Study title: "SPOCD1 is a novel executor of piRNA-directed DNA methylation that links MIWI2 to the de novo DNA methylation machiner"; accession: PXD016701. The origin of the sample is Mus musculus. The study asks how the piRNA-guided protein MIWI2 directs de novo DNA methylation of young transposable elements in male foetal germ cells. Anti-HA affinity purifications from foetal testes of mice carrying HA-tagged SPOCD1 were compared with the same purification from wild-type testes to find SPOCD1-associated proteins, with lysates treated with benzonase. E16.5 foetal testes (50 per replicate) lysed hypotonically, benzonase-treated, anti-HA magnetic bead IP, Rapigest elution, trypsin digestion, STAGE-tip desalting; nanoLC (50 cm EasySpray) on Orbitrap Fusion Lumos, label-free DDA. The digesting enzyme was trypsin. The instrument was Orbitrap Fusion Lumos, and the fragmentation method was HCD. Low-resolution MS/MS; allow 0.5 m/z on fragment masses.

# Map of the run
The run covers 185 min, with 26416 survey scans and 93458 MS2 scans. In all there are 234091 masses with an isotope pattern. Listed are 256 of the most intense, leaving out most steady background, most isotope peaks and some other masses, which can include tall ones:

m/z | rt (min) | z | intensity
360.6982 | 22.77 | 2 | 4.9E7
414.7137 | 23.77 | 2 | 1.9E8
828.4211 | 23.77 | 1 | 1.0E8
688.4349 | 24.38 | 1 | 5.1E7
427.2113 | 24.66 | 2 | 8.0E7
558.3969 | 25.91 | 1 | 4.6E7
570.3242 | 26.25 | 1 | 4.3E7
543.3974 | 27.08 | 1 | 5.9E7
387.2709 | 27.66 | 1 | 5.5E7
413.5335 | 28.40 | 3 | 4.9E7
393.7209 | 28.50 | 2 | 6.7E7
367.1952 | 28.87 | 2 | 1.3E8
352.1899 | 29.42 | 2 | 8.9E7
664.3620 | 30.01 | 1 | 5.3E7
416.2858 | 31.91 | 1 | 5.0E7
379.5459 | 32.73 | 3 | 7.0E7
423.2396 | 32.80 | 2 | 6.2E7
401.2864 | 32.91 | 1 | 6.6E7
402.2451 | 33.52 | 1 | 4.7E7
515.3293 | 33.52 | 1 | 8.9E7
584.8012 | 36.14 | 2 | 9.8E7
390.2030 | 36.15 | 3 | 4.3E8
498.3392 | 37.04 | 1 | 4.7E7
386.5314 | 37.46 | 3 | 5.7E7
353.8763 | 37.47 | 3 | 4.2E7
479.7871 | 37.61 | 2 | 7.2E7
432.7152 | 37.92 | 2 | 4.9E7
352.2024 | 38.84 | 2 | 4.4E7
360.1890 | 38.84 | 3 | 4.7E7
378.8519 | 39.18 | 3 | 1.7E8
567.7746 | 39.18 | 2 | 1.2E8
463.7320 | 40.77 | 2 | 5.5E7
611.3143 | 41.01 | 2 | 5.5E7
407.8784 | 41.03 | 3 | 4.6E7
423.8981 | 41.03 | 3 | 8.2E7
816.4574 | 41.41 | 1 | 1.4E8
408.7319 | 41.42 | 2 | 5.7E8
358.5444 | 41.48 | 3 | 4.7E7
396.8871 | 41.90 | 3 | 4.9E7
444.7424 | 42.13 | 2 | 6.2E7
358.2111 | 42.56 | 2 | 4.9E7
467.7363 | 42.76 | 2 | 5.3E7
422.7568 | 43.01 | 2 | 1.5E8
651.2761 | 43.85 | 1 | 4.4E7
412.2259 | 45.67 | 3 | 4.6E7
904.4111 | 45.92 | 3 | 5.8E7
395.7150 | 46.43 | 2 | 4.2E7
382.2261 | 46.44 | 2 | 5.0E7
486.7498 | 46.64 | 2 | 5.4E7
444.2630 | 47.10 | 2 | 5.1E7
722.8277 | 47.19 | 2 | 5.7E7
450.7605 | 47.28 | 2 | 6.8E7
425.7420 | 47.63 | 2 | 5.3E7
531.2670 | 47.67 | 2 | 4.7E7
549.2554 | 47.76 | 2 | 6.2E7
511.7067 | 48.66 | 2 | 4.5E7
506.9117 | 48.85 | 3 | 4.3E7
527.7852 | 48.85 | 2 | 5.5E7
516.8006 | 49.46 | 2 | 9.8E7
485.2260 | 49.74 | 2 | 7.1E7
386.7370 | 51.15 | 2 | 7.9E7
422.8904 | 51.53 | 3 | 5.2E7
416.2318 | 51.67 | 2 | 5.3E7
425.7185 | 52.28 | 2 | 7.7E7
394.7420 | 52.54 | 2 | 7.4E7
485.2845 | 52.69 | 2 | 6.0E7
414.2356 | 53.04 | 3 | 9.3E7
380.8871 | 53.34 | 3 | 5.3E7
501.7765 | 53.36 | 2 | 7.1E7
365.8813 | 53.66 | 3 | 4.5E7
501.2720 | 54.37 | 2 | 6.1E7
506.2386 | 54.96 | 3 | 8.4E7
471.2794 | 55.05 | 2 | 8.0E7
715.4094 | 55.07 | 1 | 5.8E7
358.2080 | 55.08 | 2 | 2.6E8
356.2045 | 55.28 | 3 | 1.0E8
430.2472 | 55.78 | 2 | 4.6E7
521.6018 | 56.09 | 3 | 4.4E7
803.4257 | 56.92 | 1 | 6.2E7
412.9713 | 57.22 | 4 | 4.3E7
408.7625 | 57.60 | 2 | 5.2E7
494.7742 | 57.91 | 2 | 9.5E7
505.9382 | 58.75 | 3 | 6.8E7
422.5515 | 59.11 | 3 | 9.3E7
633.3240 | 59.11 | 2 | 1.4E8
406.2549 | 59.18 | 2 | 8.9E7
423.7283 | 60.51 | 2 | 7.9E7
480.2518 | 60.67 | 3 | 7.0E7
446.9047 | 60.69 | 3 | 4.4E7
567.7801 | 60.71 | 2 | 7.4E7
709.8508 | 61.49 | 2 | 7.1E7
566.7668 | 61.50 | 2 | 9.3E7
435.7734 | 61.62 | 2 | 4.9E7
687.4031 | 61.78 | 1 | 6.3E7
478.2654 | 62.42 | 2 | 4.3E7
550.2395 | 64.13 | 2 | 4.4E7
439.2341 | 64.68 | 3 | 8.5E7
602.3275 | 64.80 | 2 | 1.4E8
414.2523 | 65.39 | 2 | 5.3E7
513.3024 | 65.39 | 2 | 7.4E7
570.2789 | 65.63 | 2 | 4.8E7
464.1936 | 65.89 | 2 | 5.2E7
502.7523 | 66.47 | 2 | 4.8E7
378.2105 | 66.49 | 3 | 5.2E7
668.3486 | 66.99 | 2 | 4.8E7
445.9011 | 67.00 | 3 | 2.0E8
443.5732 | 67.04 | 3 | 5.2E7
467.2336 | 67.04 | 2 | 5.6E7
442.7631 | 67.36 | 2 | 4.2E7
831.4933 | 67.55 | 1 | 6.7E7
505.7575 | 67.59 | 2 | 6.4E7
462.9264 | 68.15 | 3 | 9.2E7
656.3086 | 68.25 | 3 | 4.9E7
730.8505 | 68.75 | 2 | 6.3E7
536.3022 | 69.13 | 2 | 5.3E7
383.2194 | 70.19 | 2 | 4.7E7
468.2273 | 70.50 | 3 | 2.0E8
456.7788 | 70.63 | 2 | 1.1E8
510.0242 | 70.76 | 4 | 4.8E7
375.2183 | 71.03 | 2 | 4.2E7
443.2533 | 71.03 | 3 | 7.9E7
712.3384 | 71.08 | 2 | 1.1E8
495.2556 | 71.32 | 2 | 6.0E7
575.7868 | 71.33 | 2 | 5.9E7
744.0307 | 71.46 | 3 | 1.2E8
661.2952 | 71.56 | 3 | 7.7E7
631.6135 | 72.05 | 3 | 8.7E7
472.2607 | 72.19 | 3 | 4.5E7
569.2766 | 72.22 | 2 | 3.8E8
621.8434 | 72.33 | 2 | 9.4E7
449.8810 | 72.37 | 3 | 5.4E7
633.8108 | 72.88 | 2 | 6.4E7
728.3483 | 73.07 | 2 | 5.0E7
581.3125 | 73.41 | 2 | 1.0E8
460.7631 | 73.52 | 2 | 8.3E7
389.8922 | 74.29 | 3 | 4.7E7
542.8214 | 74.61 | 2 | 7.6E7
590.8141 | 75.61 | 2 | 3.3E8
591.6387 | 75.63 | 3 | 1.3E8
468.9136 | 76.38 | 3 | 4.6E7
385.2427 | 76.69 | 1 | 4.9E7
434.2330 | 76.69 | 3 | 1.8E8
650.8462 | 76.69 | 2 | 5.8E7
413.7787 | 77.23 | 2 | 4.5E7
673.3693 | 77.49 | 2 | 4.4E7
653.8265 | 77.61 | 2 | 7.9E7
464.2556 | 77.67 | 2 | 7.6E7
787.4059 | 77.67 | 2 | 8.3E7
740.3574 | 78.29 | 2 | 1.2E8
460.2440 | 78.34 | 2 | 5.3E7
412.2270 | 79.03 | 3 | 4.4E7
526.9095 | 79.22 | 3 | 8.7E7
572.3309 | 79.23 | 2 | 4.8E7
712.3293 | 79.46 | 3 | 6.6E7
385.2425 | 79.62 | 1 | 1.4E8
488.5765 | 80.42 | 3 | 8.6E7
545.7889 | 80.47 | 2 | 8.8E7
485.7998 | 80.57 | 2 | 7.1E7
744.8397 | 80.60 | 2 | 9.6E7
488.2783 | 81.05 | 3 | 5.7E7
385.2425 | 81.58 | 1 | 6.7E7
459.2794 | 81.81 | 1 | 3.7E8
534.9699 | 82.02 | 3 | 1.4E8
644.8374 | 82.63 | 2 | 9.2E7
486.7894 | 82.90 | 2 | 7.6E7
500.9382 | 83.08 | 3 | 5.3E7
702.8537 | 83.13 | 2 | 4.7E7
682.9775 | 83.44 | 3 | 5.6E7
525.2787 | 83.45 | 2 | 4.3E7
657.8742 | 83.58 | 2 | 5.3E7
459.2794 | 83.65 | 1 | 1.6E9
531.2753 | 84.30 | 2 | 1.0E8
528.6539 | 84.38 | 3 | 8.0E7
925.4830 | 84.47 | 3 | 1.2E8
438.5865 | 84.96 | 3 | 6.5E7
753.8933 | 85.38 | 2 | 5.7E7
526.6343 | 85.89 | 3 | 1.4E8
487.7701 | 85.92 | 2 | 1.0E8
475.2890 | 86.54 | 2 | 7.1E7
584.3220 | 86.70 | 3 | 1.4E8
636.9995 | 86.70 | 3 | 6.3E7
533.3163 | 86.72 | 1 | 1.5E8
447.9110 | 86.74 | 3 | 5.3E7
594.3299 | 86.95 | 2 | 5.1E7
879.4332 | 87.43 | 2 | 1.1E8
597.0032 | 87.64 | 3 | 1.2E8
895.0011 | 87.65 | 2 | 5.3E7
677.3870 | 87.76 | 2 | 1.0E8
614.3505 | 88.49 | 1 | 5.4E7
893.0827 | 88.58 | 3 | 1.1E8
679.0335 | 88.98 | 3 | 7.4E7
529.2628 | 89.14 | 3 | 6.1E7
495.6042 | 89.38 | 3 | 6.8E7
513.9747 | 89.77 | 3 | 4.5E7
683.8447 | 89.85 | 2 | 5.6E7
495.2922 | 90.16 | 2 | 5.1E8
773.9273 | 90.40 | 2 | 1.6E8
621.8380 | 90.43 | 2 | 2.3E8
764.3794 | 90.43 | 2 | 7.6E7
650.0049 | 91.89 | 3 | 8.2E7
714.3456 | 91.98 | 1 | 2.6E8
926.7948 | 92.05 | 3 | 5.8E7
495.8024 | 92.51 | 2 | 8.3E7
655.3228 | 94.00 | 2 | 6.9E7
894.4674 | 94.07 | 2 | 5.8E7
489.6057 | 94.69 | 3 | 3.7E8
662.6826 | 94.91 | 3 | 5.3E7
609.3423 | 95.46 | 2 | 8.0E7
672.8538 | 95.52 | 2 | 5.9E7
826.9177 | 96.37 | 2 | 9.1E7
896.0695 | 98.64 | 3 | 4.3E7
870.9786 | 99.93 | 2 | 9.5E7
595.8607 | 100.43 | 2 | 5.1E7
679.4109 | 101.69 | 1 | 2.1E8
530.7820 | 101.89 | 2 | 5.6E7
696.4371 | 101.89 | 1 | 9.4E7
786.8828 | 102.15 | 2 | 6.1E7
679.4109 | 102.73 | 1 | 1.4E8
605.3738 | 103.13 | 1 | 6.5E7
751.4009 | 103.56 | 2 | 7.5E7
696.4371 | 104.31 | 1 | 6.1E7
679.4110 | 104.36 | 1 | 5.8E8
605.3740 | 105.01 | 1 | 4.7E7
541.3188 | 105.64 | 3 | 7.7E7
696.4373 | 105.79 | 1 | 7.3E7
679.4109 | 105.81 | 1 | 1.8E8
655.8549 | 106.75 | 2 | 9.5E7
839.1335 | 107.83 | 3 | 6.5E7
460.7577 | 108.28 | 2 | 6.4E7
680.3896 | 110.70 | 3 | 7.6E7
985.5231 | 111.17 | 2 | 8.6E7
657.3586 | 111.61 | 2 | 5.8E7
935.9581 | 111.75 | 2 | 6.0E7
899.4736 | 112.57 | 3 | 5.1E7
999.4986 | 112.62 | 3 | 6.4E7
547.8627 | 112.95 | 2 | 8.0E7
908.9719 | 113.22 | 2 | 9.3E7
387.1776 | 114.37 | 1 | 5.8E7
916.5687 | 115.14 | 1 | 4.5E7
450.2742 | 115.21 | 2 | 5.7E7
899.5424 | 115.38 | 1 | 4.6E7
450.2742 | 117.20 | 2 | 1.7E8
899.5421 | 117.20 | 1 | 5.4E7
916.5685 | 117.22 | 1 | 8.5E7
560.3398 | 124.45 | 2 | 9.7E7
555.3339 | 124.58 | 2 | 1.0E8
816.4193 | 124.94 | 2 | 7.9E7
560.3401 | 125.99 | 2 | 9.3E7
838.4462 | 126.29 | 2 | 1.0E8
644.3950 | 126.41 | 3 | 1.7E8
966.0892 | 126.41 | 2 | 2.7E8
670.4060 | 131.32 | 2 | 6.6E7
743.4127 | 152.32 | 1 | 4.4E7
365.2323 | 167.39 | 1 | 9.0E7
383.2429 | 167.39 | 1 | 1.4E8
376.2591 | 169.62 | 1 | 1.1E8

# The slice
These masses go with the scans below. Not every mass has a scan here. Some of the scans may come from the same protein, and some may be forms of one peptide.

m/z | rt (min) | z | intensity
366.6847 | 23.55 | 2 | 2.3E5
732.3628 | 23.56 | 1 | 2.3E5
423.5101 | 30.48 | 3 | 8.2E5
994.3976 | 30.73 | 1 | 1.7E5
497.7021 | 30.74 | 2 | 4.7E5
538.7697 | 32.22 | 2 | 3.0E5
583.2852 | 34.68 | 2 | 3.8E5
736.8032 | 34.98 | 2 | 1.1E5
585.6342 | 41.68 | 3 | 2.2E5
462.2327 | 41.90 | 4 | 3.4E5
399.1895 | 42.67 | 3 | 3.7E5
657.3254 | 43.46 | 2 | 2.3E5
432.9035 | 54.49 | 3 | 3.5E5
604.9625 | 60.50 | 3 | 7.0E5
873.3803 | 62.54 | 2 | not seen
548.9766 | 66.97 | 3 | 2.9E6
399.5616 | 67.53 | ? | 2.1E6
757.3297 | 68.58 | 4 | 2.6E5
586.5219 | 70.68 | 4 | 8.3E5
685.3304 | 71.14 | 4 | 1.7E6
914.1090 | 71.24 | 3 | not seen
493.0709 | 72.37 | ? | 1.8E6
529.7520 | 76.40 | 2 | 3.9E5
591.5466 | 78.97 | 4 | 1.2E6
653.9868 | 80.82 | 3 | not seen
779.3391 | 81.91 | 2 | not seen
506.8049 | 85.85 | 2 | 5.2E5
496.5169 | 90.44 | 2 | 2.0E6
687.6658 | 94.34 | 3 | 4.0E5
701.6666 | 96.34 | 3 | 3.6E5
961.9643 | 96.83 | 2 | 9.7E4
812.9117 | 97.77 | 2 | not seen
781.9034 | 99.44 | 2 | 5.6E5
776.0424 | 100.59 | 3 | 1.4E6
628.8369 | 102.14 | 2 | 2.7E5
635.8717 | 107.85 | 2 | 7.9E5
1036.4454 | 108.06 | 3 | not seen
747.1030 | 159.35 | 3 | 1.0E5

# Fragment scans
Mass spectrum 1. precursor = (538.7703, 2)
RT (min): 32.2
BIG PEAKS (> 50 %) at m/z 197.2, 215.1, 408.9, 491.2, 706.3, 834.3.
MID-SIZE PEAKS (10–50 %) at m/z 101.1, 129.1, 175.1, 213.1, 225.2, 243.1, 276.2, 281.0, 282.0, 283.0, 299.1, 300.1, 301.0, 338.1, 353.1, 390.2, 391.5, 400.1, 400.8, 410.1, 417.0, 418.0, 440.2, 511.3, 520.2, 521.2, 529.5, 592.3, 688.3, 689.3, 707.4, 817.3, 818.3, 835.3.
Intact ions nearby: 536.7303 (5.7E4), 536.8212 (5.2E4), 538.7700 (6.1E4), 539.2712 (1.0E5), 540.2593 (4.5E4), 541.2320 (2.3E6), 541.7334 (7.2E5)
Hits:
  EIQNTTNTR 0.99
From: RNA helicase (Ddx43, D3Z6P9)
Peak annotations: 175.1 is y1 +R; 276.2 is y2 +T; 390.2 is y3 +N; 491.2 is y4 +T; 592.3 is y5 +T; 706.3 is y6 +N; 834.3 is y7 +Q; 243.1 is b2 +EI; 688.3 is y6-H2O; 225.2 is b2-H2O; 353.1 is b3-H2O; 215.1 is a2; 707.4 is y6 13C; 835.3 is y7 13C

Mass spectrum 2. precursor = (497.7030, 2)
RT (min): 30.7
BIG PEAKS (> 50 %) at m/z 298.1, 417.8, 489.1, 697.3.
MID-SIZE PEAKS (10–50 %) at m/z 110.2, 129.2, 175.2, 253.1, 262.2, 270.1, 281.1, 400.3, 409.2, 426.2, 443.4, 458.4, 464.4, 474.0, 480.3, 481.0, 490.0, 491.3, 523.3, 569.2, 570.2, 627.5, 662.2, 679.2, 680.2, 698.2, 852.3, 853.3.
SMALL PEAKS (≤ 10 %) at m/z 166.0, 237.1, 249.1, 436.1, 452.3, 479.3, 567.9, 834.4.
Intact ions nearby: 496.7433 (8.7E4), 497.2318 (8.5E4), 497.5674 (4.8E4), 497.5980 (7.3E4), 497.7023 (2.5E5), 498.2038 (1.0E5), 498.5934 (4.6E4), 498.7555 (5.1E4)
Hits:
  C[Carbamidomethyl]HQC[Carbamidomethyl]FSR 0.99
From: Zinc finger protein 740 (Zfp740, D3Z4A3)
Peak annotations: 175.2 is y1 +R; 262.2 is y2 +S; 409.2 is y3 +F; 569.2 is y4 +C[Carbamidomethyl]; 697.3 is y5 +Q; 834.4 is y6 +H; 417.8 is y6(2+); 298.1 is b2 +C[Carbamidomethyl]H; 426.2 is b3 +Q; 270.1 is a2; 489.1 is parent-H2O(2+); 110.2 is immonium H; 570.2 is y4 13C; 698.2 is y5 13C

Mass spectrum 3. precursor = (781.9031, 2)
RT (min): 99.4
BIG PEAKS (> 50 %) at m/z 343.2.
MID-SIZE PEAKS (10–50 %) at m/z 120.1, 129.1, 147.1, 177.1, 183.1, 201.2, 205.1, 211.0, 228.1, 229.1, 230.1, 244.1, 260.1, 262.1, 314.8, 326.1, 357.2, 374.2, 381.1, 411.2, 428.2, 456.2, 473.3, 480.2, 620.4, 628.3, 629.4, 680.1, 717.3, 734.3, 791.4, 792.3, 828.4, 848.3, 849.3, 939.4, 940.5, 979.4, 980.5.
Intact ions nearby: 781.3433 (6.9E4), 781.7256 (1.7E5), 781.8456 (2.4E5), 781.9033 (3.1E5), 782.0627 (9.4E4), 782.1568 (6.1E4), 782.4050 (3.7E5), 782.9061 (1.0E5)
Hits:
  LNDLQMNNFVNLK 0.99
From: RNA helicase (Ddx43, D3Z6P9)
Peak annotations: 147.1 is y1 +K; 260.1 is y2 +L; 374.2 is y3 +N; 473.3 is y4 +V; 620.4 is y5 +F; 734.3 is y6 +N; 848.3 is y7 +N; 979.4 is y8 +M; 228.1 is b2 +LN; 343.2 is b3 +D; 456.2 is b4 +L; 129.1 is y1-H2O; 357.2 is y3-NH3; 717.3 is y6-NH3; 211.0 is b2-NH3; 326.1 is b3-NH3; 428.2 is a4; 120.1 is immonium F; 849.3 is y7 13C; 980.5 is y8 13C

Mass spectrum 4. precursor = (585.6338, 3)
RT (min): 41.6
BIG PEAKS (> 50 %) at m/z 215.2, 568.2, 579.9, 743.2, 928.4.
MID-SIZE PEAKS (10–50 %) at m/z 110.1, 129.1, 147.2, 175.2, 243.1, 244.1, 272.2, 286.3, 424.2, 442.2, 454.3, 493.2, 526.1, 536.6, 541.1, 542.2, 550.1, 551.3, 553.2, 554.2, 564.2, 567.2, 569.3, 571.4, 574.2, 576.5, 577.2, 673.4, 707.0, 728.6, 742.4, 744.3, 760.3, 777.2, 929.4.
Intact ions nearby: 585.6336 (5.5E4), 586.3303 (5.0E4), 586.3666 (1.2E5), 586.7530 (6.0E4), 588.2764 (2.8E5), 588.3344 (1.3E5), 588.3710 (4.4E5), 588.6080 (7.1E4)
Hits:
  [Acetyl]-SRREPAANASSSGVAPR 0.99
From: RNA helicase (Ddx43, D3Z6P9)
Peak annotations: 175.2 is y1 +R; 272.2 is y2 +P; 673.4 is y7; 760.3 is y8 +S; 571.4 is b4; 707.0 is b14(2+); 576.5 is b11-H2O(2+); 286.3 is b2 or b4(2+); 442.2 is b3 or y4; 742.4 is b15(2+) or y8-H2O; 579.9 is parent-H2O(3+)

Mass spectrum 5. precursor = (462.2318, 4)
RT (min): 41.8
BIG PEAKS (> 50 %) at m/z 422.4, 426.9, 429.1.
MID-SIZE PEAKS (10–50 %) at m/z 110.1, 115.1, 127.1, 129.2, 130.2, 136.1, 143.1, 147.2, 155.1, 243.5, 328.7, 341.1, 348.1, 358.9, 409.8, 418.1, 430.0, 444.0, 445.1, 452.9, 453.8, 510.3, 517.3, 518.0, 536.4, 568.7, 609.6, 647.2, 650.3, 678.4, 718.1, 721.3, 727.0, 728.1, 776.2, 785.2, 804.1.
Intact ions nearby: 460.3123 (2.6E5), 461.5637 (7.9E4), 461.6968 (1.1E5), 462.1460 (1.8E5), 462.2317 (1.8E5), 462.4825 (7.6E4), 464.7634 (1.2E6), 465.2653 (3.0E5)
Hits:
  AAPGPPHTSTAHAESLSSK 0.99
From: Asnsd1 upstream reading frame (Asdurf, A0A494BB10)
Peak annotations: 147.2 is y1 +K; 650.3 is y6; 721.3 is y7 +A; 678.4 is y13(2+); 452.9 is y13(3+); 727.0 is y14(2+) +P; 517.3 is y15(3+) +P; 804.1 is y16(2+) +G; 536.4 is y16(3+); 143.1 is b2 +AA; 129.2 is y1-H2O; 115.1 is a2; 110.1 is immonium H

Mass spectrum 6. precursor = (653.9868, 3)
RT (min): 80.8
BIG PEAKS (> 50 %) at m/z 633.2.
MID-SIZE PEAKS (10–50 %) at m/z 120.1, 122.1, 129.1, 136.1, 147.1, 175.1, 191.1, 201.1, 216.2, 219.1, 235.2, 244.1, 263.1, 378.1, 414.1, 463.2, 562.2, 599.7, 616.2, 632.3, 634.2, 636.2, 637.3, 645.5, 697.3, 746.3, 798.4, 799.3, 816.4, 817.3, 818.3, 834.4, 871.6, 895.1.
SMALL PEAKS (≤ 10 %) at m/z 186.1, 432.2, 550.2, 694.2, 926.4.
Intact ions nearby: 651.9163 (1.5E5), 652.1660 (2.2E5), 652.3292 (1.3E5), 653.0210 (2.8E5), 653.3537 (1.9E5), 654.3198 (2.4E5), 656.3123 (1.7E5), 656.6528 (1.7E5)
Hits:
  FASSKDPTISQTFM[Oxidation]LDR 0.99
From: General transcription factor 3C polypeptide 4 (Gtf3c4, Q8BMQ2)
Peak annotations: 175.1 is y1 +R; 550.2 is y4 +M[Oxidation]LD; 697.3 is y5 +F; 798.4 is y6 +T; 926.4 is y7 +Q; 871.6 is y15(2+); 219.1 is b2 +FA; 636.2 is b6; 834.4 is b8 +PT; 632.3 is b12(2+); 201.1 is b2-H2O; 816.4 is b8-H2O; 191.1 is a2; 120.1 is immonium F; 799.3 is y6 13C

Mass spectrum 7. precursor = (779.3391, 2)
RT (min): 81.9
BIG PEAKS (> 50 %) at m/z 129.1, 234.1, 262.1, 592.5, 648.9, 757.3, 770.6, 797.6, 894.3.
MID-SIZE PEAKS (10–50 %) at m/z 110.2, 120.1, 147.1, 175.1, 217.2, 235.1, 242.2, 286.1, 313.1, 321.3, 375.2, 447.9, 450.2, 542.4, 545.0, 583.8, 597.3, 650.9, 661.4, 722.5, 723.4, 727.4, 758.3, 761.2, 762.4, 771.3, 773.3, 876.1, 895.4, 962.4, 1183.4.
Hits:
  NFIC[Carbamidomethyl]EHC[Carbamidomethyl]FGAFR 0.99
From: Zinc finger protein 740 (Zfp740, D3Z4A3)
Peak annotations: 175.1 is y1 +R; 450.2 is y4 +GAF; 597.3 is y5 +F; 757.3 is y6 +C[Carbamidomethyl]; 894.3 is y7 +H; 447.9 is y7(2+); 1183.4 is y9 +C[Carbamidomethyl]E; 592.5 is y9(2+); 648.9 is y10(2+) +I; 722.5 is y11(2+) +F; 262.1 is b2 +NF; 375.2 is b3 +I; 234.1 is a2; 770.6 is parent-H2O(2+); 771.3 is parent-NH3(2+); 110.2 is immonium H; 120.1 is immonium F; 758.3 is y6 13C; 895.4 is y7 13C

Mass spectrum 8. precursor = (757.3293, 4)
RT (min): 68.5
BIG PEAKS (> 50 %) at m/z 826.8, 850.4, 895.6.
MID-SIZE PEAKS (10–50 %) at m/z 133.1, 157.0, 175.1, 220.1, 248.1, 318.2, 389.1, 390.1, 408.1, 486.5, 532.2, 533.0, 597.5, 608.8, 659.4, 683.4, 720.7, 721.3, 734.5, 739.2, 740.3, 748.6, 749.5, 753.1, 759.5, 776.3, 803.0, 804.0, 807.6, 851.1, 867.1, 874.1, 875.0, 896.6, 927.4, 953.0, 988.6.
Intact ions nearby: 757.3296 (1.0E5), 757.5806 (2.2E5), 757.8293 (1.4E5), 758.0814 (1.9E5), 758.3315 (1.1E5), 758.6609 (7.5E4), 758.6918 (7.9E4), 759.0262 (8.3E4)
Hits:
  C[Carbamidomethyl]SC[Carbamidomethyl]AAGFLLAADGKHC[Carbamidomethyl]EDVNEC[Carbamidomethyl]ETRR 0.99
From: Fibulin-2 (Fbln2, P37889)
Peak annotations: 175.1 is y1 +R; 721.3 is y5; 850.4 is y6 +E; 734.5 is y11(2+); 803.0 is y12(2+) +H; 867.1 is y13(2+) +K; 895.6 is y14(2+) +G; 597.5 is y14(3+); 953.0 is y15(2+) +D; 988.6 is y16(2+) +A; 659.4 is y16(3+); 683.4 is y17(3+) +A; 807.6 is y20(3+) +FLL; 826.8 is y21(3+) +G; 874.1 is y23(3+) +AA; 927.4 is y24(3+) +C[Carbamidomethyl]; 248.1 is b2 +C[Carbamidomethyl]S; 408.1 is b3 +C[Carbamidomethyl]; 390.1 is b3-H2O; 133.1 is a1; 220.1 is a2; 532.2 is y8(2+) or b5-H2O; 753.1 is parent-H2O(4+)

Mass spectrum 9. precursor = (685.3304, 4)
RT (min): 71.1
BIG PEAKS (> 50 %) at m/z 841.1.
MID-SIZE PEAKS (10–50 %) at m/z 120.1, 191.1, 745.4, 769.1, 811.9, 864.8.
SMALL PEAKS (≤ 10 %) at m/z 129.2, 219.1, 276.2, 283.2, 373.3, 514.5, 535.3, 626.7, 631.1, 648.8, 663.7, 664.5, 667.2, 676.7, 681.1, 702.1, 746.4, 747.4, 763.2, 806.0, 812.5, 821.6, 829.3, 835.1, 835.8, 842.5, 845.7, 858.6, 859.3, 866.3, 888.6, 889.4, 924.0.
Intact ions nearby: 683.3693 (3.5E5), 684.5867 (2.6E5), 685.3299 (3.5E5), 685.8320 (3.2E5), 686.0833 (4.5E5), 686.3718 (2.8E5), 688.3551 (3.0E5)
Hits:
  FASEAEDKVREEC[Carbamidomethyl]C[Carbamidomethyl]PGKPLNVFR 0.99
From: Leucine--tRNA ligase, cytoplasmic (Lars1, Q8BMJ2)
Peak annotations: 535.3 is y4; 745.4 is y6 +PL; 373.3 is y6(2+); 514.5 is y9(2+) +PGK; 769.1 is y19(3+); 811.9 is y20(3+) +E; 841.1 is y21(3+) +S; 864.8 is y22(3+) +A; 219.1 is b2 +FA; 191.1 is a2; 681.1 is parent-H2O(4+); 120.1 is immonium F; 746.4 is y6 13C

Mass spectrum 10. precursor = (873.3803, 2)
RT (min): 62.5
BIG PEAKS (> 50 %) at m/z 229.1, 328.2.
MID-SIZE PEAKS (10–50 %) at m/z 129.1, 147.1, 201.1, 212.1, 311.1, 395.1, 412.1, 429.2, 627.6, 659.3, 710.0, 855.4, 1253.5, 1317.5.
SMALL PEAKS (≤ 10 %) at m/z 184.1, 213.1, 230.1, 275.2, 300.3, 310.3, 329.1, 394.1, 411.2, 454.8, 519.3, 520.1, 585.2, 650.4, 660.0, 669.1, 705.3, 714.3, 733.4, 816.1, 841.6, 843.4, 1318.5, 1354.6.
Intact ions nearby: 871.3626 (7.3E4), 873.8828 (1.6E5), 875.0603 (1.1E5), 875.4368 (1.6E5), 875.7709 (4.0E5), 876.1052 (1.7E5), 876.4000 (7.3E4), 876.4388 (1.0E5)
Hits:
  NNVTPDMMEEM[Oxidation]YKK 0.98
From: Large ribosomal subunit protein uL18 (Rpl5, P47962)
Peak annotations: 147.1 is y1 +K; 275.2 is y2 +K; 585.2 is y4 +M[Oxidation]Y; 714.3 is y5 +E; 843.4 is y6 +E; 1317.5 is y10; 659.3 is y10(2+); 710.0 is y11(2+) +T; 229.1 is b2 +NN; 328.2 is b3 +V; 429.2 is b4 +T; 129.1 is y1-H2O; 650.4 is y10-H2O(2+); 212.1 is b2-NH3; 310.3 is b3-H2O; 311.1 is b3-NH3; 411.2 is b4-H2O; 412.1 is b4-NH3; 201.1 is a2; 300.3 is a3; 1318.5 is y10 13C

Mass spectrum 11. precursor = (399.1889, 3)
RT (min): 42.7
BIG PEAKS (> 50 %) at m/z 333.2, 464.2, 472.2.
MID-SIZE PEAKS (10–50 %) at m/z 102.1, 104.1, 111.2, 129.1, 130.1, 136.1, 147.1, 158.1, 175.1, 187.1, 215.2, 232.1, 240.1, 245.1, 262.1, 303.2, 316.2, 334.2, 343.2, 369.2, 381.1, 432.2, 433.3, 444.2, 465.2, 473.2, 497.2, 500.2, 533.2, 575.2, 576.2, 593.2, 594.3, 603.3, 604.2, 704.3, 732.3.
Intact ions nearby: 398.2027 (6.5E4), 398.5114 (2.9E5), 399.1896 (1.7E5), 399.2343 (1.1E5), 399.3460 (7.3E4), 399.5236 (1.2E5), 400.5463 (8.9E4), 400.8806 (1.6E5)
Hits:
  RVSEMEMASR 0.99
From: Fibulin-2 (Fbln2, P37889)
Peak annotations: 175.1 is y1 +R; 262.1 is y2 +S; 333.2 is y3 +A; 464.2 is y4 +M; 593.2 is y5 +E; 343.2 is b3 +RVS; 472.2 is b4 +E; 603.3 is b5 +M; 732.3 is b6 +E; 432.2 is b7(2+) +M; 158.1 is y1-NH3; 245.1 is y2-NH3; 129.1 is a1; 444.2 is a4; 104.1 is immonium M; 465.2 is y4 13C; 473.2 is b4 13C; 594.3 is y5 13C; 604.2 is b5 13C

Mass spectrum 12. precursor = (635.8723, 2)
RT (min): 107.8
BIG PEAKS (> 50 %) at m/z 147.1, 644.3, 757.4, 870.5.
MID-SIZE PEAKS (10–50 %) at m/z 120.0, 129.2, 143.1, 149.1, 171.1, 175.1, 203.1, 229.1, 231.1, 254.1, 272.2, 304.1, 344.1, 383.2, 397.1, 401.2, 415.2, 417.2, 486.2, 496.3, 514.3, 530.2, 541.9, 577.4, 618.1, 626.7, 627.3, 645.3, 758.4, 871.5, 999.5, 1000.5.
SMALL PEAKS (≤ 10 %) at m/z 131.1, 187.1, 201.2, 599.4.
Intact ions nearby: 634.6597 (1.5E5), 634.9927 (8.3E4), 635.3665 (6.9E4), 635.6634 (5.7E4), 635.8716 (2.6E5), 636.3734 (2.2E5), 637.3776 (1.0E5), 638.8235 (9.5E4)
Hits:
  VATELINILER 0.99
From: RNA helicase (Ddx43, D3Z6P9)
Peak annotations: 175.1 is y1 +R; 304.1 is y2 +E; 417.2 is y3 +L; 530.2 is y4 +I; 644.3 is y5 +N; 757.4 is y6 +I; 870.5 is y7 +L; 999.5 is y8 +E; 171.1 is b2 +VA; 272.2 is b3 +T; 401.2 is b4 +E; 514.3 is b5 +L; 541.9 is y9-H2O(2+); 254.1 is b3-H2O; 383.2 is b4-H2O; 496.3 is b5-H2O; 143.1 is a2; 486.2 is a5; 599.4 is a6; 626.7 is parent-H2O(2+); 645.3 is y5 13C; 758.4 is y6 13C; 871.5 is y7 13C; 1000.5 is y8 13C

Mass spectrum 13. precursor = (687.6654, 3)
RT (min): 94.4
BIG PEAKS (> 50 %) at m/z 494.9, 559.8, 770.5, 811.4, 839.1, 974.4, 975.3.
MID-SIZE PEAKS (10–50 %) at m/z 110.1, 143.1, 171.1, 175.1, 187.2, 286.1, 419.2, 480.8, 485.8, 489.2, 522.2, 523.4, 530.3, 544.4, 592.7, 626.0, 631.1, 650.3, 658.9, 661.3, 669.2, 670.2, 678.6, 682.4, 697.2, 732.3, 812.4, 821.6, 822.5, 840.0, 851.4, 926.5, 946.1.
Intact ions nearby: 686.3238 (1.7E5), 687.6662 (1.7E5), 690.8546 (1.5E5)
Hits:
  GLDVHDITHVYNYDFPR 0.99
From: RNA helicase (Ddx43, D3Z6P9)
Peak annotations: 175.1 is y1 +R; 419.2 is y3 +FP; 697.2 is y5 +YD; 811.4 is y6 +N; 974.4 is y7 +Y; 770.5 is y12(2+); 839.1 is y13(2+) +H; 559.8 is y13(3+); 592.7 is y14(3+) +V; 946.1 is y15(2+) +D; 631.1 is y15(3+); 171.1 is b2 +GL; 286.1 is b3 +D; 522.2 is b5 +VH; 851.4 is b8 +DIT; 494.9 is b9(2+) +H; 544.4 is b10(2+) +V; 626.0 is b11(2+) +Y; 732.3 is b7-H2O; 485.8 is b9-H2O(2+); 143.1 is a2; 110.1 is immonium H; 812.4 is y6 13C; 975.3 is y7 13C

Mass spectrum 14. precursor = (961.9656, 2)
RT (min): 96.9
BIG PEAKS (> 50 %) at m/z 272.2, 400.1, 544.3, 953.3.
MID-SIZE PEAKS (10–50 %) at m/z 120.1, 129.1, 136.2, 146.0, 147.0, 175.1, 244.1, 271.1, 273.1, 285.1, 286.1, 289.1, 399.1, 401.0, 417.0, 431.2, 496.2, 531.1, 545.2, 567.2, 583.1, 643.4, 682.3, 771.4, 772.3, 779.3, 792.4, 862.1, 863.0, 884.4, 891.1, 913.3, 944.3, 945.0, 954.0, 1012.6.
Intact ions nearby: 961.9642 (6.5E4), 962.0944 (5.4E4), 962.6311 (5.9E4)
Hits:
  QC[Carbamidomethyl]QMFTDQIQVLQQR 0.99
From: MORC family CW-type zinc finger protein 3 (Morc3, F7BJB9)
Peak annotations: 175.1 is y1 +R; 431.2 is y3 +QQ; 544.3 is y4 +L; 643.4 is y5 +V; 771.4 is y6 +Q; 884.4 is y7 +I; 1012.6 is y8 +Q; 289.1 is b2 +QC[Carbamidomethyl]; 417.0 is b3 +Q; 285.1 is y2-H2O; 286.1 is y2-NH3; 271.1 is b2-H2O; 399.1 is b3-H2O; 400.1 is b3-NH3; 531.1 is b4-NH3; 779.3 is b6-NH3; 953.3 is parent-H2O(2+); 120.1 is immonium F; 401.0 is b3-NH3 13C; 545.2 is y4 13C

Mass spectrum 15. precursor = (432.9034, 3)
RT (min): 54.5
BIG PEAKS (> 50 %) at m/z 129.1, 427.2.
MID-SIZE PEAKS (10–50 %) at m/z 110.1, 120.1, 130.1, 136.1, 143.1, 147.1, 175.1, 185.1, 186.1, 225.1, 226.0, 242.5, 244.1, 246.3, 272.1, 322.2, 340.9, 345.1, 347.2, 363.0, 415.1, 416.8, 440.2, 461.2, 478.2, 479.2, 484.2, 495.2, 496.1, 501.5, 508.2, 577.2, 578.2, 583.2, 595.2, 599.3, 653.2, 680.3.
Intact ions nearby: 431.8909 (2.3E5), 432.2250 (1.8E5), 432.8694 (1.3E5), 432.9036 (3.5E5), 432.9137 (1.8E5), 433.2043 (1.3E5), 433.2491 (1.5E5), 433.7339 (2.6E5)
Hits:
  EMDKLPVHSIK 0.99
From: General transcription factor 3C polypeptide 4 (Gtf3c4, Q8BMQ2)
Peak annotations: 147.1 is y1 +K; 347.2 is y3 +SI; 484.2 is y4 +H; 583.2 is y5 +V; 680.3 is y6 +P; 340.9 is y6(2+); 461.2 is y8(2+) +KL; 129.1 is y1-H2O; 427.2 is parent-H2O(3+); 110.1 is immonium H

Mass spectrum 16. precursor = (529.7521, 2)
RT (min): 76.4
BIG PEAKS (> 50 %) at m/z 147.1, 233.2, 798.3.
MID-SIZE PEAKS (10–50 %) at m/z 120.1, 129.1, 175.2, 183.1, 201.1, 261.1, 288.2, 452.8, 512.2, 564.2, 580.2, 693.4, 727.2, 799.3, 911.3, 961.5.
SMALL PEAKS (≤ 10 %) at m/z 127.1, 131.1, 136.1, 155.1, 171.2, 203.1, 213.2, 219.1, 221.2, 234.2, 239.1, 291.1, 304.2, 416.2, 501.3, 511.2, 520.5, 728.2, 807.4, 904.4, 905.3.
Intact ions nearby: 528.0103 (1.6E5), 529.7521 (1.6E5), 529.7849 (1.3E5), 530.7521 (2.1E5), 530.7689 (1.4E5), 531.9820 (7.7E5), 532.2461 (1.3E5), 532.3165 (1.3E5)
Hits:
  FLAYMEER 0.99
From: Chromodomain-helicase-DNA-binding protein 8 (Chd8, Q09XV5)
Peak annotations: 175.2 is y1 +R; 564.2 is y4 +MEE; 727.2 is y5 +Y; 798.3 is y6 +A; 911.3 is y7 +L; 261.1 is b2 +FL; 416.2 is y3-NH3; 233.2 is a2; 136.1 is immonium Y; 728.2 is y5 13C; 799.3 is y6 13C

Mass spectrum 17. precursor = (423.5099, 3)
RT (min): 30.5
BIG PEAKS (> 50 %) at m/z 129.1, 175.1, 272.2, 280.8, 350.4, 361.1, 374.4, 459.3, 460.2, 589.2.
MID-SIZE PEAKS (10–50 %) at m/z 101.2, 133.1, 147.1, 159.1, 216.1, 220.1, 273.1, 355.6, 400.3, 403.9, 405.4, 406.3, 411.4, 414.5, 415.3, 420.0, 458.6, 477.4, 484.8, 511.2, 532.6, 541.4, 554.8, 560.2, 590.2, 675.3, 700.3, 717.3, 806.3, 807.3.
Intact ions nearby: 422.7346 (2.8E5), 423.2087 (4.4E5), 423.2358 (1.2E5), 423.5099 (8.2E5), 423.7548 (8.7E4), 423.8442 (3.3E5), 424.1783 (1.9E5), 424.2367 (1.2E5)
Hits:
  C[Carbamidomethyl]SSQMDC[Carbamidomethyl]KPR 0.99
From: Zinc finger protein 740 (Zfp740, D3Z4A3)
Peak annotations: 175.1 is y1 +R; 272.2 is y2 +P; 400.3 is y3 +K; 560.2 is y4 +C[Carbamidomethyl]; 280.8 is y4(2+); 675.3 is y5 +D; 806.3 is y6 +M; 403.9 is y6(2+); 511.2 is y8(2+) +SQ; 554.8 is y9(2+) +S; 355.6 is b6(2+); 807.3 is y6 13C

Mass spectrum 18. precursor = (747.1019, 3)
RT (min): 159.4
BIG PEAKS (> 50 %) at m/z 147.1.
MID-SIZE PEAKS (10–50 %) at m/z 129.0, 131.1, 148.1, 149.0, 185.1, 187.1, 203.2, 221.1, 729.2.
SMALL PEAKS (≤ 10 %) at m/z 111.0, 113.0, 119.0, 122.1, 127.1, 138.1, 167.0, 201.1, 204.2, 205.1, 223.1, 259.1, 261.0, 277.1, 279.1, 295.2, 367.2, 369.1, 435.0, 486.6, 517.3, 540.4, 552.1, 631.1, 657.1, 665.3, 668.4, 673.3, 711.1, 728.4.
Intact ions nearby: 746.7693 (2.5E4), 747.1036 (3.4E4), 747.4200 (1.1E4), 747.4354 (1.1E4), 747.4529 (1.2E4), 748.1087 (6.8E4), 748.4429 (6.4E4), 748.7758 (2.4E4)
Hits: none found

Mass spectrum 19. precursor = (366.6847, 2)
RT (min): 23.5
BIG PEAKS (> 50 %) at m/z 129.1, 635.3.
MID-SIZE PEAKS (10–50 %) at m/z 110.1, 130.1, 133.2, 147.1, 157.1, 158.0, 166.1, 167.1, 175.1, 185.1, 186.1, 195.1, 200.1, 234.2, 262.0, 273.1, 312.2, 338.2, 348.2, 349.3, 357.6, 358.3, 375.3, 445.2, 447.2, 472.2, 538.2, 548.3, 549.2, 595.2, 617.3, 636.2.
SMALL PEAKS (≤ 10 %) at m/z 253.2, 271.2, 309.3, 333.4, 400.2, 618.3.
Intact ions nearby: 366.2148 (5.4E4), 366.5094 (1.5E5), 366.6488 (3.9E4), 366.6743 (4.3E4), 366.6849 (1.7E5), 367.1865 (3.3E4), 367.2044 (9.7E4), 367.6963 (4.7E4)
Hits:
  PSTNASR 0.99
From: Aspartate--tRNA ligase, cytoplasmic (Dars1, Q922B2)
Peak annotations: 175.1 is y1 +R; 447.2 is y4 +NAS; 548.3 is y5 +T; 635.3 is y6 +S; 185.1 is b2 +PS; 400.2 is b4 +TN; 617.3 is y6-H2O; 167.1 is b2-H2O; 157.1 is a2 or y1-H2O; 357.6 is parent-H2O(2+); 549.2 is y5 13C; 636.2 is y6 13C

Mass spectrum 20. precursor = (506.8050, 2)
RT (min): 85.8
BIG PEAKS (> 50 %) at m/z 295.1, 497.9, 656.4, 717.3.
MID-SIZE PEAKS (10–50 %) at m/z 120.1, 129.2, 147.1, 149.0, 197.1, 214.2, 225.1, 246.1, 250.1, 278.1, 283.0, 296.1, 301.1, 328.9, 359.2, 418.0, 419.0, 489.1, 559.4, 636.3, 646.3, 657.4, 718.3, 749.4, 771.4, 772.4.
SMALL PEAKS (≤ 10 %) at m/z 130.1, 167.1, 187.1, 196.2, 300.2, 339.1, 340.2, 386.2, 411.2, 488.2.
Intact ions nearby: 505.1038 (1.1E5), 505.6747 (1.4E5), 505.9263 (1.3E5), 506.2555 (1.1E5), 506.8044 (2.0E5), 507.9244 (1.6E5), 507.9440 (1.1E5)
Hits:
  QLDPSLLVK 0.99
From: Trinucleotide repeat-containing gene 6A protein (Tnrc6a, Q3UHK8)
Peak annotations: 147.1 is y1 +K; 246.1 is y2 +V; 359.2 is y3 +L; 559.4 is y5 +SL; 656.4 is y6 +P; 328.9 is y6(2+); 771.4 is y7 +D; 386.2 is y7(2+); 129.2 is y1-H2O; 225.1 is b2-NH3; 339.1 is b3-H2O; 340.2 is b3-NH3; 636.3 is b6-H2O; 749.4 is b7-H2O; 214.2 is a2; 497.9 is parent-H2O(2+); 657.4 is y6 13C; 772.4 is y7 13C

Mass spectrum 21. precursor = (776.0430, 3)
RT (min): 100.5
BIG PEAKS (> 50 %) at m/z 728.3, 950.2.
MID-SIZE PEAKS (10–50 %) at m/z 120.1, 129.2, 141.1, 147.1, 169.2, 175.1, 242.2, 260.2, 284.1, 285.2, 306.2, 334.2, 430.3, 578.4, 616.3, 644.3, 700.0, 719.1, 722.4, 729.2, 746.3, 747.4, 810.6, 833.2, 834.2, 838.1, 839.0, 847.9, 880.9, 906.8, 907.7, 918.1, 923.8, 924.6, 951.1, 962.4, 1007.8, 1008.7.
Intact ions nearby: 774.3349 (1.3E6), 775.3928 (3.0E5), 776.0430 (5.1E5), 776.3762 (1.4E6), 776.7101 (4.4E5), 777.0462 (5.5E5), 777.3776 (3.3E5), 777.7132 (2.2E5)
Hits:
  SGPADSFNDRVFASEMNAGIIK 0.90
From: Leucine--tRNA ligase, cytoplasmic (Lars1, Q8BMJ2)
Peak annotations: 147.1 is y1 +K; 260.2 is y2 +I; 430.3 is y4 +GI; 746.3 is y7 +MNA; 962.4 is y9 +SE; 833.2 is y15(2+); 906.8 is y16(2+) +F; 950.2 is y17(2+) +S; 1007.8 is y18(2+) +D; 129.2 is y1-H2O; 644.3 is b7-H2O; 242.2 is b3 or y2-H2O; 728.3 is y20(3+) or y7-H2O; 120.1 is immonium F

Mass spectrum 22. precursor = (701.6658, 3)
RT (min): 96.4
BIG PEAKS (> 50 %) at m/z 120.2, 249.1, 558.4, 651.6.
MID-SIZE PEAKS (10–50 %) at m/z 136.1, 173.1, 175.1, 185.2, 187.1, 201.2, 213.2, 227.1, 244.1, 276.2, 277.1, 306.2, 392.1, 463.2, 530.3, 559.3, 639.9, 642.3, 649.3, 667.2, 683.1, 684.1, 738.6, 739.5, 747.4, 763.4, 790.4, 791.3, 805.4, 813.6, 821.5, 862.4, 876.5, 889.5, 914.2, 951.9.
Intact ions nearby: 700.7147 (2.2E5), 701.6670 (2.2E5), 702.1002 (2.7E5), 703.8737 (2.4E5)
Hits:
  FEDAFQSYPEVMENIKR 0.99
From: RNA helicase (Ddx43, D3Z6P9)
Peak annotations: 175.1 is y1 +R; 530.3 is y4 +NIK; 790.4 is y6 +ME; 889.5 is y7 +V; 558.4 is y9(2+) +PE; 639.9 is y10(2+) +Y; 747.4 is y12(2+) +QS; 914.2 is y15(2+) +DAF; 277.1 is b2 +FE; 392.1 is b3 +D; 463.2 is b4 +A; 642.3 is y5-NH3; 249.1 is a2; 120.2 is immonium F; 136.1 is immonium Y; 791.3 is y6 13C

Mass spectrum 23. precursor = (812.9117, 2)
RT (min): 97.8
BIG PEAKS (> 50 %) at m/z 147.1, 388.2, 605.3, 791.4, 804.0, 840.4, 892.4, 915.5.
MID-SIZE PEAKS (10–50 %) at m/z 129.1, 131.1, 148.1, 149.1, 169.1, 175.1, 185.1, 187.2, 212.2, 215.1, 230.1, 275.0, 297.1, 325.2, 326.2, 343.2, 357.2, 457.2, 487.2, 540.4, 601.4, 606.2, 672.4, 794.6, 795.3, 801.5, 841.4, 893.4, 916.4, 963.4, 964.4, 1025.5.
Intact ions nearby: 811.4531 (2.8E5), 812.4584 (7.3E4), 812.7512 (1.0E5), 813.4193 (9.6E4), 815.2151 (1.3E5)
Hits:
  QTIMTSATWPYAVR 0.99
From: RNA helicase (Ddx43, D3Z6P9)
Peak annotations: 175.1 is y1 +R; 605.3 is y5; 791.4 is y6 +W; 892.4 is y7 +T; 963.4 is y8 +A; 230.1 is b2 +QT; 343.2 is b3 +I; 212.2 is b2-H2O; 325.2 is b3-H2O; 457.2 is b4-NH3; 804.0 is parent-H2O(2+); 606.2 is y5 13C; 893.4 is y7 13C; 964.4 is y8 13C

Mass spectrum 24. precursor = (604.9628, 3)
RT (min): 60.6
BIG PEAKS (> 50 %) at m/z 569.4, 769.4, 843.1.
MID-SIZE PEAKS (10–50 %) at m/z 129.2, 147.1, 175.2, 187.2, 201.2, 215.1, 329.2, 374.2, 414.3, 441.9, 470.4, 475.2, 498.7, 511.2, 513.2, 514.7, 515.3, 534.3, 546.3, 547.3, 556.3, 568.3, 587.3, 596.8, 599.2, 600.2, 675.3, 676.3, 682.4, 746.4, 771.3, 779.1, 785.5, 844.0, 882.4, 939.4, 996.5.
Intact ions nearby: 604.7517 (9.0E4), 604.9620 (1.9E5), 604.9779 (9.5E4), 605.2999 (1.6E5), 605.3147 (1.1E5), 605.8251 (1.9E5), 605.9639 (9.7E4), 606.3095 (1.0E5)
Hits:
  GAGGGWREPAGAAEATAAGR 0.99
From: RNA helicase (Ddx43, D3Z6P9)
Peak annotations: 175.2 is y1 +R; 374.2 is y4 +AAG; 475.2 is y5 +T; 546.3 is y6 +A; 675.3 is y7 +E; 746.4 is y8 +A; 843.1 is y18(2+); 129.2 is b2 +GA; 771.3 is b8; 939.4 is b10 +PA; 470.4 is b10(2+); 996.5 is b11 +G; 498.7 is b11(2+); 534.3 is b12(2+) +A; 215.1 is y2-NH3 or a4; 599.2 is parent-H2O(3+); 676.3 is y7 13C

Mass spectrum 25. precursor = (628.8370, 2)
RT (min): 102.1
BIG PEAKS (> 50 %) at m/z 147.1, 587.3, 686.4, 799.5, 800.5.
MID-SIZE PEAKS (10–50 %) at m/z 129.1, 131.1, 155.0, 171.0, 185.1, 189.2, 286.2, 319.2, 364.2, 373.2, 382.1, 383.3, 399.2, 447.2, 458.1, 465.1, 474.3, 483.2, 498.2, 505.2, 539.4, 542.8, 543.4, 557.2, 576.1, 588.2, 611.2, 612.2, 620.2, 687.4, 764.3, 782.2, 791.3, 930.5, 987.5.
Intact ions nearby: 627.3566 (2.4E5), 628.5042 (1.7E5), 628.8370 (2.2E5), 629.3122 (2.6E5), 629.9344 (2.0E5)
Hits:
  N[Deamidated]GPGMLVLTPTR 0.95
From: RNA helicase (Ddx43, D3Z6P9)
Peak annotations: 373.2 is y3 +PTR; 474.3 is y4 +T; 587.3 is y5 +L; 686.4 is y6 +V; 799.5 is y7 +L; 930.5 is y8 +M; 987.5 is y9 +G; 542.8 is y10(2+) +P; 458.1 is b5; 155.0 is b2-H2O; 588.2 is y5 13C; 687.4 is y6 13C; 800.5 is y7 13C

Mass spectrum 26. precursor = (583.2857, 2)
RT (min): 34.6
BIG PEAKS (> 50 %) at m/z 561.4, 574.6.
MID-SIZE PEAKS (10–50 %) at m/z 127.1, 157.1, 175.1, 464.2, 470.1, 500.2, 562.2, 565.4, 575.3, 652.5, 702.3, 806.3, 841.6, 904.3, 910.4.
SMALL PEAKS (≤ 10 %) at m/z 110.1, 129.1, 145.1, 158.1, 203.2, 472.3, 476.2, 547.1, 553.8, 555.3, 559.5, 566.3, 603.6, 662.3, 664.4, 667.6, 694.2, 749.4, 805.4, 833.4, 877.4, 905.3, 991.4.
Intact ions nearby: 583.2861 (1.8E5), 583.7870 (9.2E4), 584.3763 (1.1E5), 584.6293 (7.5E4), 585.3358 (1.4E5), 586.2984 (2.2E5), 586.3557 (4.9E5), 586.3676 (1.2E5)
Hits:
  RVSETEMASR 0.99
From: a variant or close relative of Fibulin-2 (Fbln2, P37889)
Peak annotations: 175.1 is y1 +R; 464.2 is y4 +MAS; 694.2 is y6 +TE; 910.4 is y8 +SE; 472.3 is b4; 702.3 is b6 +TE; 833.4 is b7 +M; 904.3 is b8 +A; 991.4 is b9 +S; 157.1 is y1-H2O; 806.3 is y7-NH3; 555.3 is b5-H2O; 129.1 is a1; 805.4 is a7 or y7-H2O; 574.6 is parent-H2O(2+)

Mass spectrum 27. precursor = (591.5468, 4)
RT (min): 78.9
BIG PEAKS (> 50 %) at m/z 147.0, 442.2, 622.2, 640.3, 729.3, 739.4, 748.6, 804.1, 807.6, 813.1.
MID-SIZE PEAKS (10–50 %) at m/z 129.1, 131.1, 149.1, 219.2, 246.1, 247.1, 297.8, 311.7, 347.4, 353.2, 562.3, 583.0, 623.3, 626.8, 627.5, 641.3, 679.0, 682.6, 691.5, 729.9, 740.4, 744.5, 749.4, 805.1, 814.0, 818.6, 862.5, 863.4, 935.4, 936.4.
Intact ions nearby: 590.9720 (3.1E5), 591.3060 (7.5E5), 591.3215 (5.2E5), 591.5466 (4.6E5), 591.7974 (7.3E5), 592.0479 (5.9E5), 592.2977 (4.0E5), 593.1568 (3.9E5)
Hits:
  ARVDPTVENEETFMNRVEVK 0.99
From: Mortality factor 4-like protein 1 (Morf4l1, P60762)
Peak annotations: 147.0 is y1 +K; 246.1 is y2 +V; 744.5 is y6; 562.3 is y9(2+) +TFM; 626.8 is y10(2+) +E; 691.5 is y11(2+) +E; 748.6 is y12(2+) +N; 813.1 is y13(2+) +E; 862.5 is y14(2+) +V; 442.2 is b4; 640.3 is b6 +PT; 739.4 is b7 +V; 129.1 is y1-H2O; 682.6 is y11-H2O(2+); 641.3 is b6 13C; 740.4 is b7 13C

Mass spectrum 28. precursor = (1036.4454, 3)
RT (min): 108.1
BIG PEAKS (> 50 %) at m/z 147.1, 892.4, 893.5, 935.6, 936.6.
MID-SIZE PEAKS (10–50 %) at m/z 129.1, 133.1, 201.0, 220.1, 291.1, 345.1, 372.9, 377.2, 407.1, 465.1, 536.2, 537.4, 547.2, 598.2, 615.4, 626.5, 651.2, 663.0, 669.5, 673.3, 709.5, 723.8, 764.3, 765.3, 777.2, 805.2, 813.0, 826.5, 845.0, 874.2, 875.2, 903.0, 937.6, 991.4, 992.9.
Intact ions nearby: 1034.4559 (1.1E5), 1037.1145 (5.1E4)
Hits:
  SEC[Carbamidomethyl]SQASC[Carbamidomethyl]TESKSEVDEMAVQLDDVFR 0.90
From: MORC family CW-type zinc finger protein 3 (Morc3, F7BJB9)
Peak annotations: 536.2 is y4; 651.2 is y5 +D; 764.3 is y6 +L; 892.4 is y7 +Q; 991.4 is y8 +V; 377.2 is b3 +SEC[Carbamidomethyl]; 663.0 is b6 +SQA; 777.2 is b14-H2O(2+)

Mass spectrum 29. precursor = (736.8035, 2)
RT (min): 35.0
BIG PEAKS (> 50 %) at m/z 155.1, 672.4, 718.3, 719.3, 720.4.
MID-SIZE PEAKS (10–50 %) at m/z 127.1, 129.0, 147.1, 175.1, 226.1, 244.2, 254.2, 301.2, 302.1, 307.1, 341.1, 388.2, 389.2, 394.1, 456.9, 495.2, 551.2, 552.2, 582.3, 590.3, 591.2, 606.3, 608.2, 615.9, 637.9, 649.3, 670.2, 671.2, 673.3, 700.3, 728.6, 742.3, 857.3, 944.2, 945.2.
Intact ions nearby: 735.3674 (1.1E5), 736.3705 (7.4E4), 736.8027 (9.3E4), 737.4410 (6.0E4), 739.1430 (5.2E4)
Hits:
  GPVSSTSDC[Carbamidomethyl]STSC[Carbamidomethyl]K 0.99
From: Trinucleotide repeat-containing gene 6A protein (Tnrc6a, Q3UHK8)
Peak annotations: 147.1 is y1 +K; 307.1 is y2 +C[Carbamidomethyl]; 394.1 is y3 +S; 495.2 is y4 +T; 582.3 is y5 +S; 742.3 is y6 +C[Carbamidomethyl]; 857.3 is y7 +D; 944.2 is y8 +S; 155.1 is b2 +GP; 254.2 is b3 +V; 341.1 is b4 +S; 129.0 is y1-H2O; 127.1 is a2; 226.1 is a3; 945.2 is y8 13C

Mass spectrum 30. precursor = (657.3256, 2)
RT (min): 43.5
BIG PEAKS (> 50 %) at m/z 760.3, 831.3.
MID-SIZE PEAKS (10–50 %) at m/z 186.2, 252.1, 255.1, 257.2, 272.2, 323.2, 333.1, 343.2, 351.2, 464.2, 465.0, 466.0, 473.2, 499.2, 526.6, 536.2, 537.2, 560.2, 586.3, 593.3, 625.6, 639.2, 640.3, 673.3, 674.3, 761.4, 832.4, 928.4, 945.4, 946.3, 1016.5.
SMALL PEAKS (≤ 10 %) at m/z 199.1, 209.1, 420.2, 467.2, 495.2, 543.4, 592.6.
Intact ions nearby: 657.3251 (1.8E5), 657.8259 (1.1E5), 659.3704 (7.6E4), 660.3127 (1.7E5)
Against scan 4, this peptide measures about 441.24 Da lighter. Shared peaks include scan 4's y2, y7 and y8.
Hits:
  EPAANASSSGVAPR 0.99
From: RNA helicase (Ddx43, D3Z6P9)
Peak annotations: 272.2 is y2 +PR; 343.2 is y3 +A; 499.2 is y5 +GV; 586.3 is y6 +S; 673.3 is y7 +S; 760.3 is y8 +S; 831.3 is y9 +A; 945.4 is y10 +N; 473.2 is y10(2+); 1016.5 is y11 +A; 255.1 is y2-NH3; 928.4 is y10-NH3; 209.1 is b2-H2O; 351.2 is b4-H2O; 536.2 is b6-H2O; 199.1 is a2; 674.3 is y7 13C; 761.4 is y8 13C; 832.4 is y9 13C; 946.3 is y10 13C

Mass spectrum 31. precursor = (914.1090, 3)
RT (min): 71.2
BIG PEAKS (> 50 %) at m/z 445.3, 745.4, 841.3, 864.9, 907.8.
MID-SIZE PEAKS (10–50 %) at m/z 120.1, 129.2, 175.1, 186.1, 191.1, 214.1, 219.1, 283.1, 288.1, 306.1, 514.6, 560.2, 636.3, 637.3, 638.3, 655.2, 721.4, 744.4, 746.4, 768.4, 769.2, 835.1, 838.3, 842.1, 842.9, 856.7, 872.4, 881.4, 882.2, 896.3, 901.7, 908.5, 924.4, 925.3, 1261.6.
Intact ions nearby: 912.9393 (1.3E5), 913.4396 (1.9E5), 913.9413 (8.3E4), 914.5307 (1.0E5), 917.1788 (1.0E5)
Hits:
  FASEAEDKVREEC[Carbamidomethyl]C[Carbamidomethyl]PGKPLNVFR picked at isotope +2 0.85
  another sequence or form 0.15
From: Leucine--tRNA ligase, cytoplasmic (Lars1, Q8BMJ2)
Peak annotations: 175.1 is y1 +R; 745.4 is y6; 514.6 is y9(2+) +PGK; 881.4 is y14(2+); 219.1 is b2 +FA; 306.1 is b3 +S; 856.7 is b14(2+); 872.4 is y14-H2O(2+); 288.1 is b3-H2O; 924.4 is b16-H2O(2+); 191.1 is a2; 896.3 is b15-NH3(2+) or b15-H2O(2+); 907.8 is parent-H2O(3+); 120.1 is immonium F; 746.4 is y6 13C

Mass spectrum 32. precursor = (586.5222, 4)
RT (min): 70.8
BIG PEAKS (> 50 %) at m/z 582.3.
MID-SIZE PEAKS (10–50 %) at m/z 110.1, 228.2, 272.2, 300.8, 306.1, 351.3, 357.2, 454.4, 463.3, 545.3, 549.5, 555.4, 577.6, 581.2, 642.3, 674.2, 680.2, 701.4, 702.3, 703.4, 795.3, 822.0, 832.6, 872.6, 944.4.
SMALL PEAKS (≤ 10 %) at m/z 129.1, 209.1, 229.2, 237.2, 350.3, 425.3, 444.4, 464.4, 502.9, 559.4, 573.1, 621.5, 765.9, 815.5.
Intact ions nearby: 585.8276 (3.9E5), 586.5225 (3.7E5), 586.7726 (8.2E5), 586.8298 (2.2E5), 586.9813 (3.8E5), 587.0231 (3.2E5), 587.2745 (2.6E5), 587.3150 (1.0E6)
Hits:
  HVLIHTGEKPFEC[Carbamidomethyl]DVC[Carbamidomethyl]DMR 0.99
From: Zinc finger protein 740 (Zfp740, D3Z4A3)
Peak annotations: 306.1 is y2 +MR; 581.2 is y4 +C[Carbamidomethyl]D; 680.2 is y5 +V; 795.3 is y6 +D; 822.0 is y13(2+); 872.6 is y14(2+) +T; 237.2 is b2 +HV; 350.3 is b3 +L; 463.3 is b4 +I; 300.8 is b5(2+) +H; 701.4 is b6 +T; 351.3 is b6(2+); 444.4 is b8(2+) +GE; 832.6 is b14(2+); 555.4 is b14(3+); 765.9 is b13-H2O(2+); 209.1 is a2; 621.5 is b11-H2O(2+) or y15-H2O(3+); 110.1 is immonium H

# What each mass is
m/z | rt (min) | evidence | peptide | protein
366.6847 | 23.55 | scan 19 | PSTNASR | Dars1
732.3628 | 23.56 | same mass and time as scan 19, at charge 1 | PSTNASR | Dars1
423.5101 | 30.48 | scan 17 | C[Carbamidomethyl]SSQMDC[Carbamidomethyl]KPR | Zfp740
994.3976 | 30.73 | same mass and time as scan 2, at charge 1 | C[Carbamidomethyl]HQC[Carbamidomethyl]FSR | Zfp740
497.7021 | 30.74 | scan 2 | C[Carbamidomethyl]HQC[Carbamidomethyl]FSR | Zfp740
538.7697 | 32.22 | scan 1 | EIQNTTNTR | Ddx43
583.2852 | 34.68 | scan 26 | RVSETEMASR | a variant or close relative of Fbln2
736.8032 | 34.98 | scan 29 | GPVSSTSDC[Carbamidomethyl]STSC[Carbamidomethyl]K | Tnrc6a
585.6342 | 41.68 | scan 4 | [Acetyl]-SRREPAANASSSGVAPR | Ddx43
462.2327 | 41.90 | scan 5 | AAPGPPHTSTAHAESLSSK | Asdurf
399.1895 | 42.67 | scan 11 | RVSEMEMASR | Fbln2
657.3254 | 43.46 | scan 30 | EPAANASSSGVAPR | Ddx43
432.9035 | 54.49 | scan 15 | EMDKLPVHSIK | Gtf3c4
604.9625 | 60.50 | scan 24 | GAGGGWREPAGAAEATAAGR | Ddx43
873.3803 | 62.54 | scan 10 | NNVTPDMMEEM[Oxidation]YKK | Rpl5
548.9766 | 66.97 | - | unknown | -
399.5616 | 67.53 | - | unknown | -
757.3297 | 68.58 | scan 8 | C[Carbamidomethyl]SC[Carbamidomethyl]AAGFLLAADGKHC[Carbamidomethyl]EDVNEC[Carbamidomethyl]ETRR | Fbln2
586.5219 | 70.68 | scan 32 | HVLIHTGEKPFEC[Carbamidomethyl]DVC[Carbamidomethyl]DMR | Zfp740
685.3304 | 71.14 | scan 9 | FASEAEDKVREEC[Carbamidomethyl]C[Carbamidomethyl]PGKPLNVFR | Lars1
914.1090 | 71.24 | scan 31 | FASEAEDKVREEC[Carbamidomethyl]C[Carbamidomethyl]PGKPLNVFR picked at isotope +2 | Lars1
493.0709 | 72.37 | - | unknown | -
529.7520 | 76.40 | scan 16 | FLAYMEER | Chd8
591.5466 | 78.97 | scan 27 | ARVDPTVENEETFMNRVEVK | Morf4l1
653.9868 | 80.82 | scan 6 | FASSKDPTISQTFM[Oxidation]LDR | Gtf3c4
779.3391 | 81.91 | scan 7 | NFIC[Carbamidomethyl]EHC[Carbamidomethyl]FGAFR | Zfp740
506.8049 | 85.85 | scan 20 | QLDPSLLVK | Tnrc6a
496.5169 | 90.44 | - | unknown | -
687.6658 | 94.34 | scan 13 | GLDVHDITHVYNYDFPR | Ddx43
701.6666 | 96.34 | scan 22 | FEDAFQSYPEVMENIKR | Ddx43
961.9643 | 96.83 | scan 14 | QC[Carbamidomethyl]QMFTDQIQVLQQR | Morc3
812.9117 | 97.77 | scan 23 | QTIMTSATWPYAVR | Ddx43
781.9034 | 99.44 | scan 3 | LNDLQMNNFVNLK | Ddx43
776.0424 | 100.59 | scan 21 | SGPADSFNDRVFASEMNAGIIK | Lars1
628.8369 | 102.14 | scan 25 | N[Deamidated]GPGMLVLTPTR | Ddx43
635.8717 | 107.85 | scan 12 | VATELINILER | Ddx43
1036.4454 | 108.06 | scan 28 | SEC[Carbamidomethyl]SQASC[Carbamidomethyl]TESKSEVDEMAVQLDDVFR | Morc3
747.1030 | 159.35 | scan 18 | unknown | -

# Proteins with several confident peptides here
- Scans 1, 3, 4, 12, 13, 22, 23, 24, 25 and 30: 10 peptides of RNA helicase (Ddx43, D3Z6P9). These scans cover residues 2-18, 45-64, 91-99, 241-257, 313-324, 374-386, 420-433, 548-564 and 596-606 of its 646 residues.
- Scans 2, 7, 17 and 32: 4 peptides of Zinc finger protein 740 (Zfp740, D3Z4A3). These scans cover residues 50-59, 112-123, 131-149 and 174-180 of its 191 residues.
- Scans 6 and 15: 2 peptides of General transcription factor 3C polypeptide 4 (Gtf3c4, Q8BMQ2). These scans cover residues 129-145 and 361-371 of its 817 residues.
- Scans 8, 11 and 26: 3 peptides of Fibulin-2 (Fbln2, P37889) or of its close relatives.
- Scans 9, 21 and 31: 2 peptides of Leucine--tRNA ligase, cytoplasmic (Lars1, Q8BMJ2). These scans cover residues 788-809 and 1042-1064 of its 1178 residues.
- Scans 14 and 28: 2 peptides of MORC family CW-type zinc finger protein 3 (Morc3, F7BJB9). These scans cover residues 719-733 and 798-824 of its 942 residues.
- Scans 20 and 29: 2 peptides of Trinucleotide repeat-containing gene 6A protein (Tnrc6a, Q3UHK8). These scans cover residues 199-212 and 1395-1403 of its 1896 residues.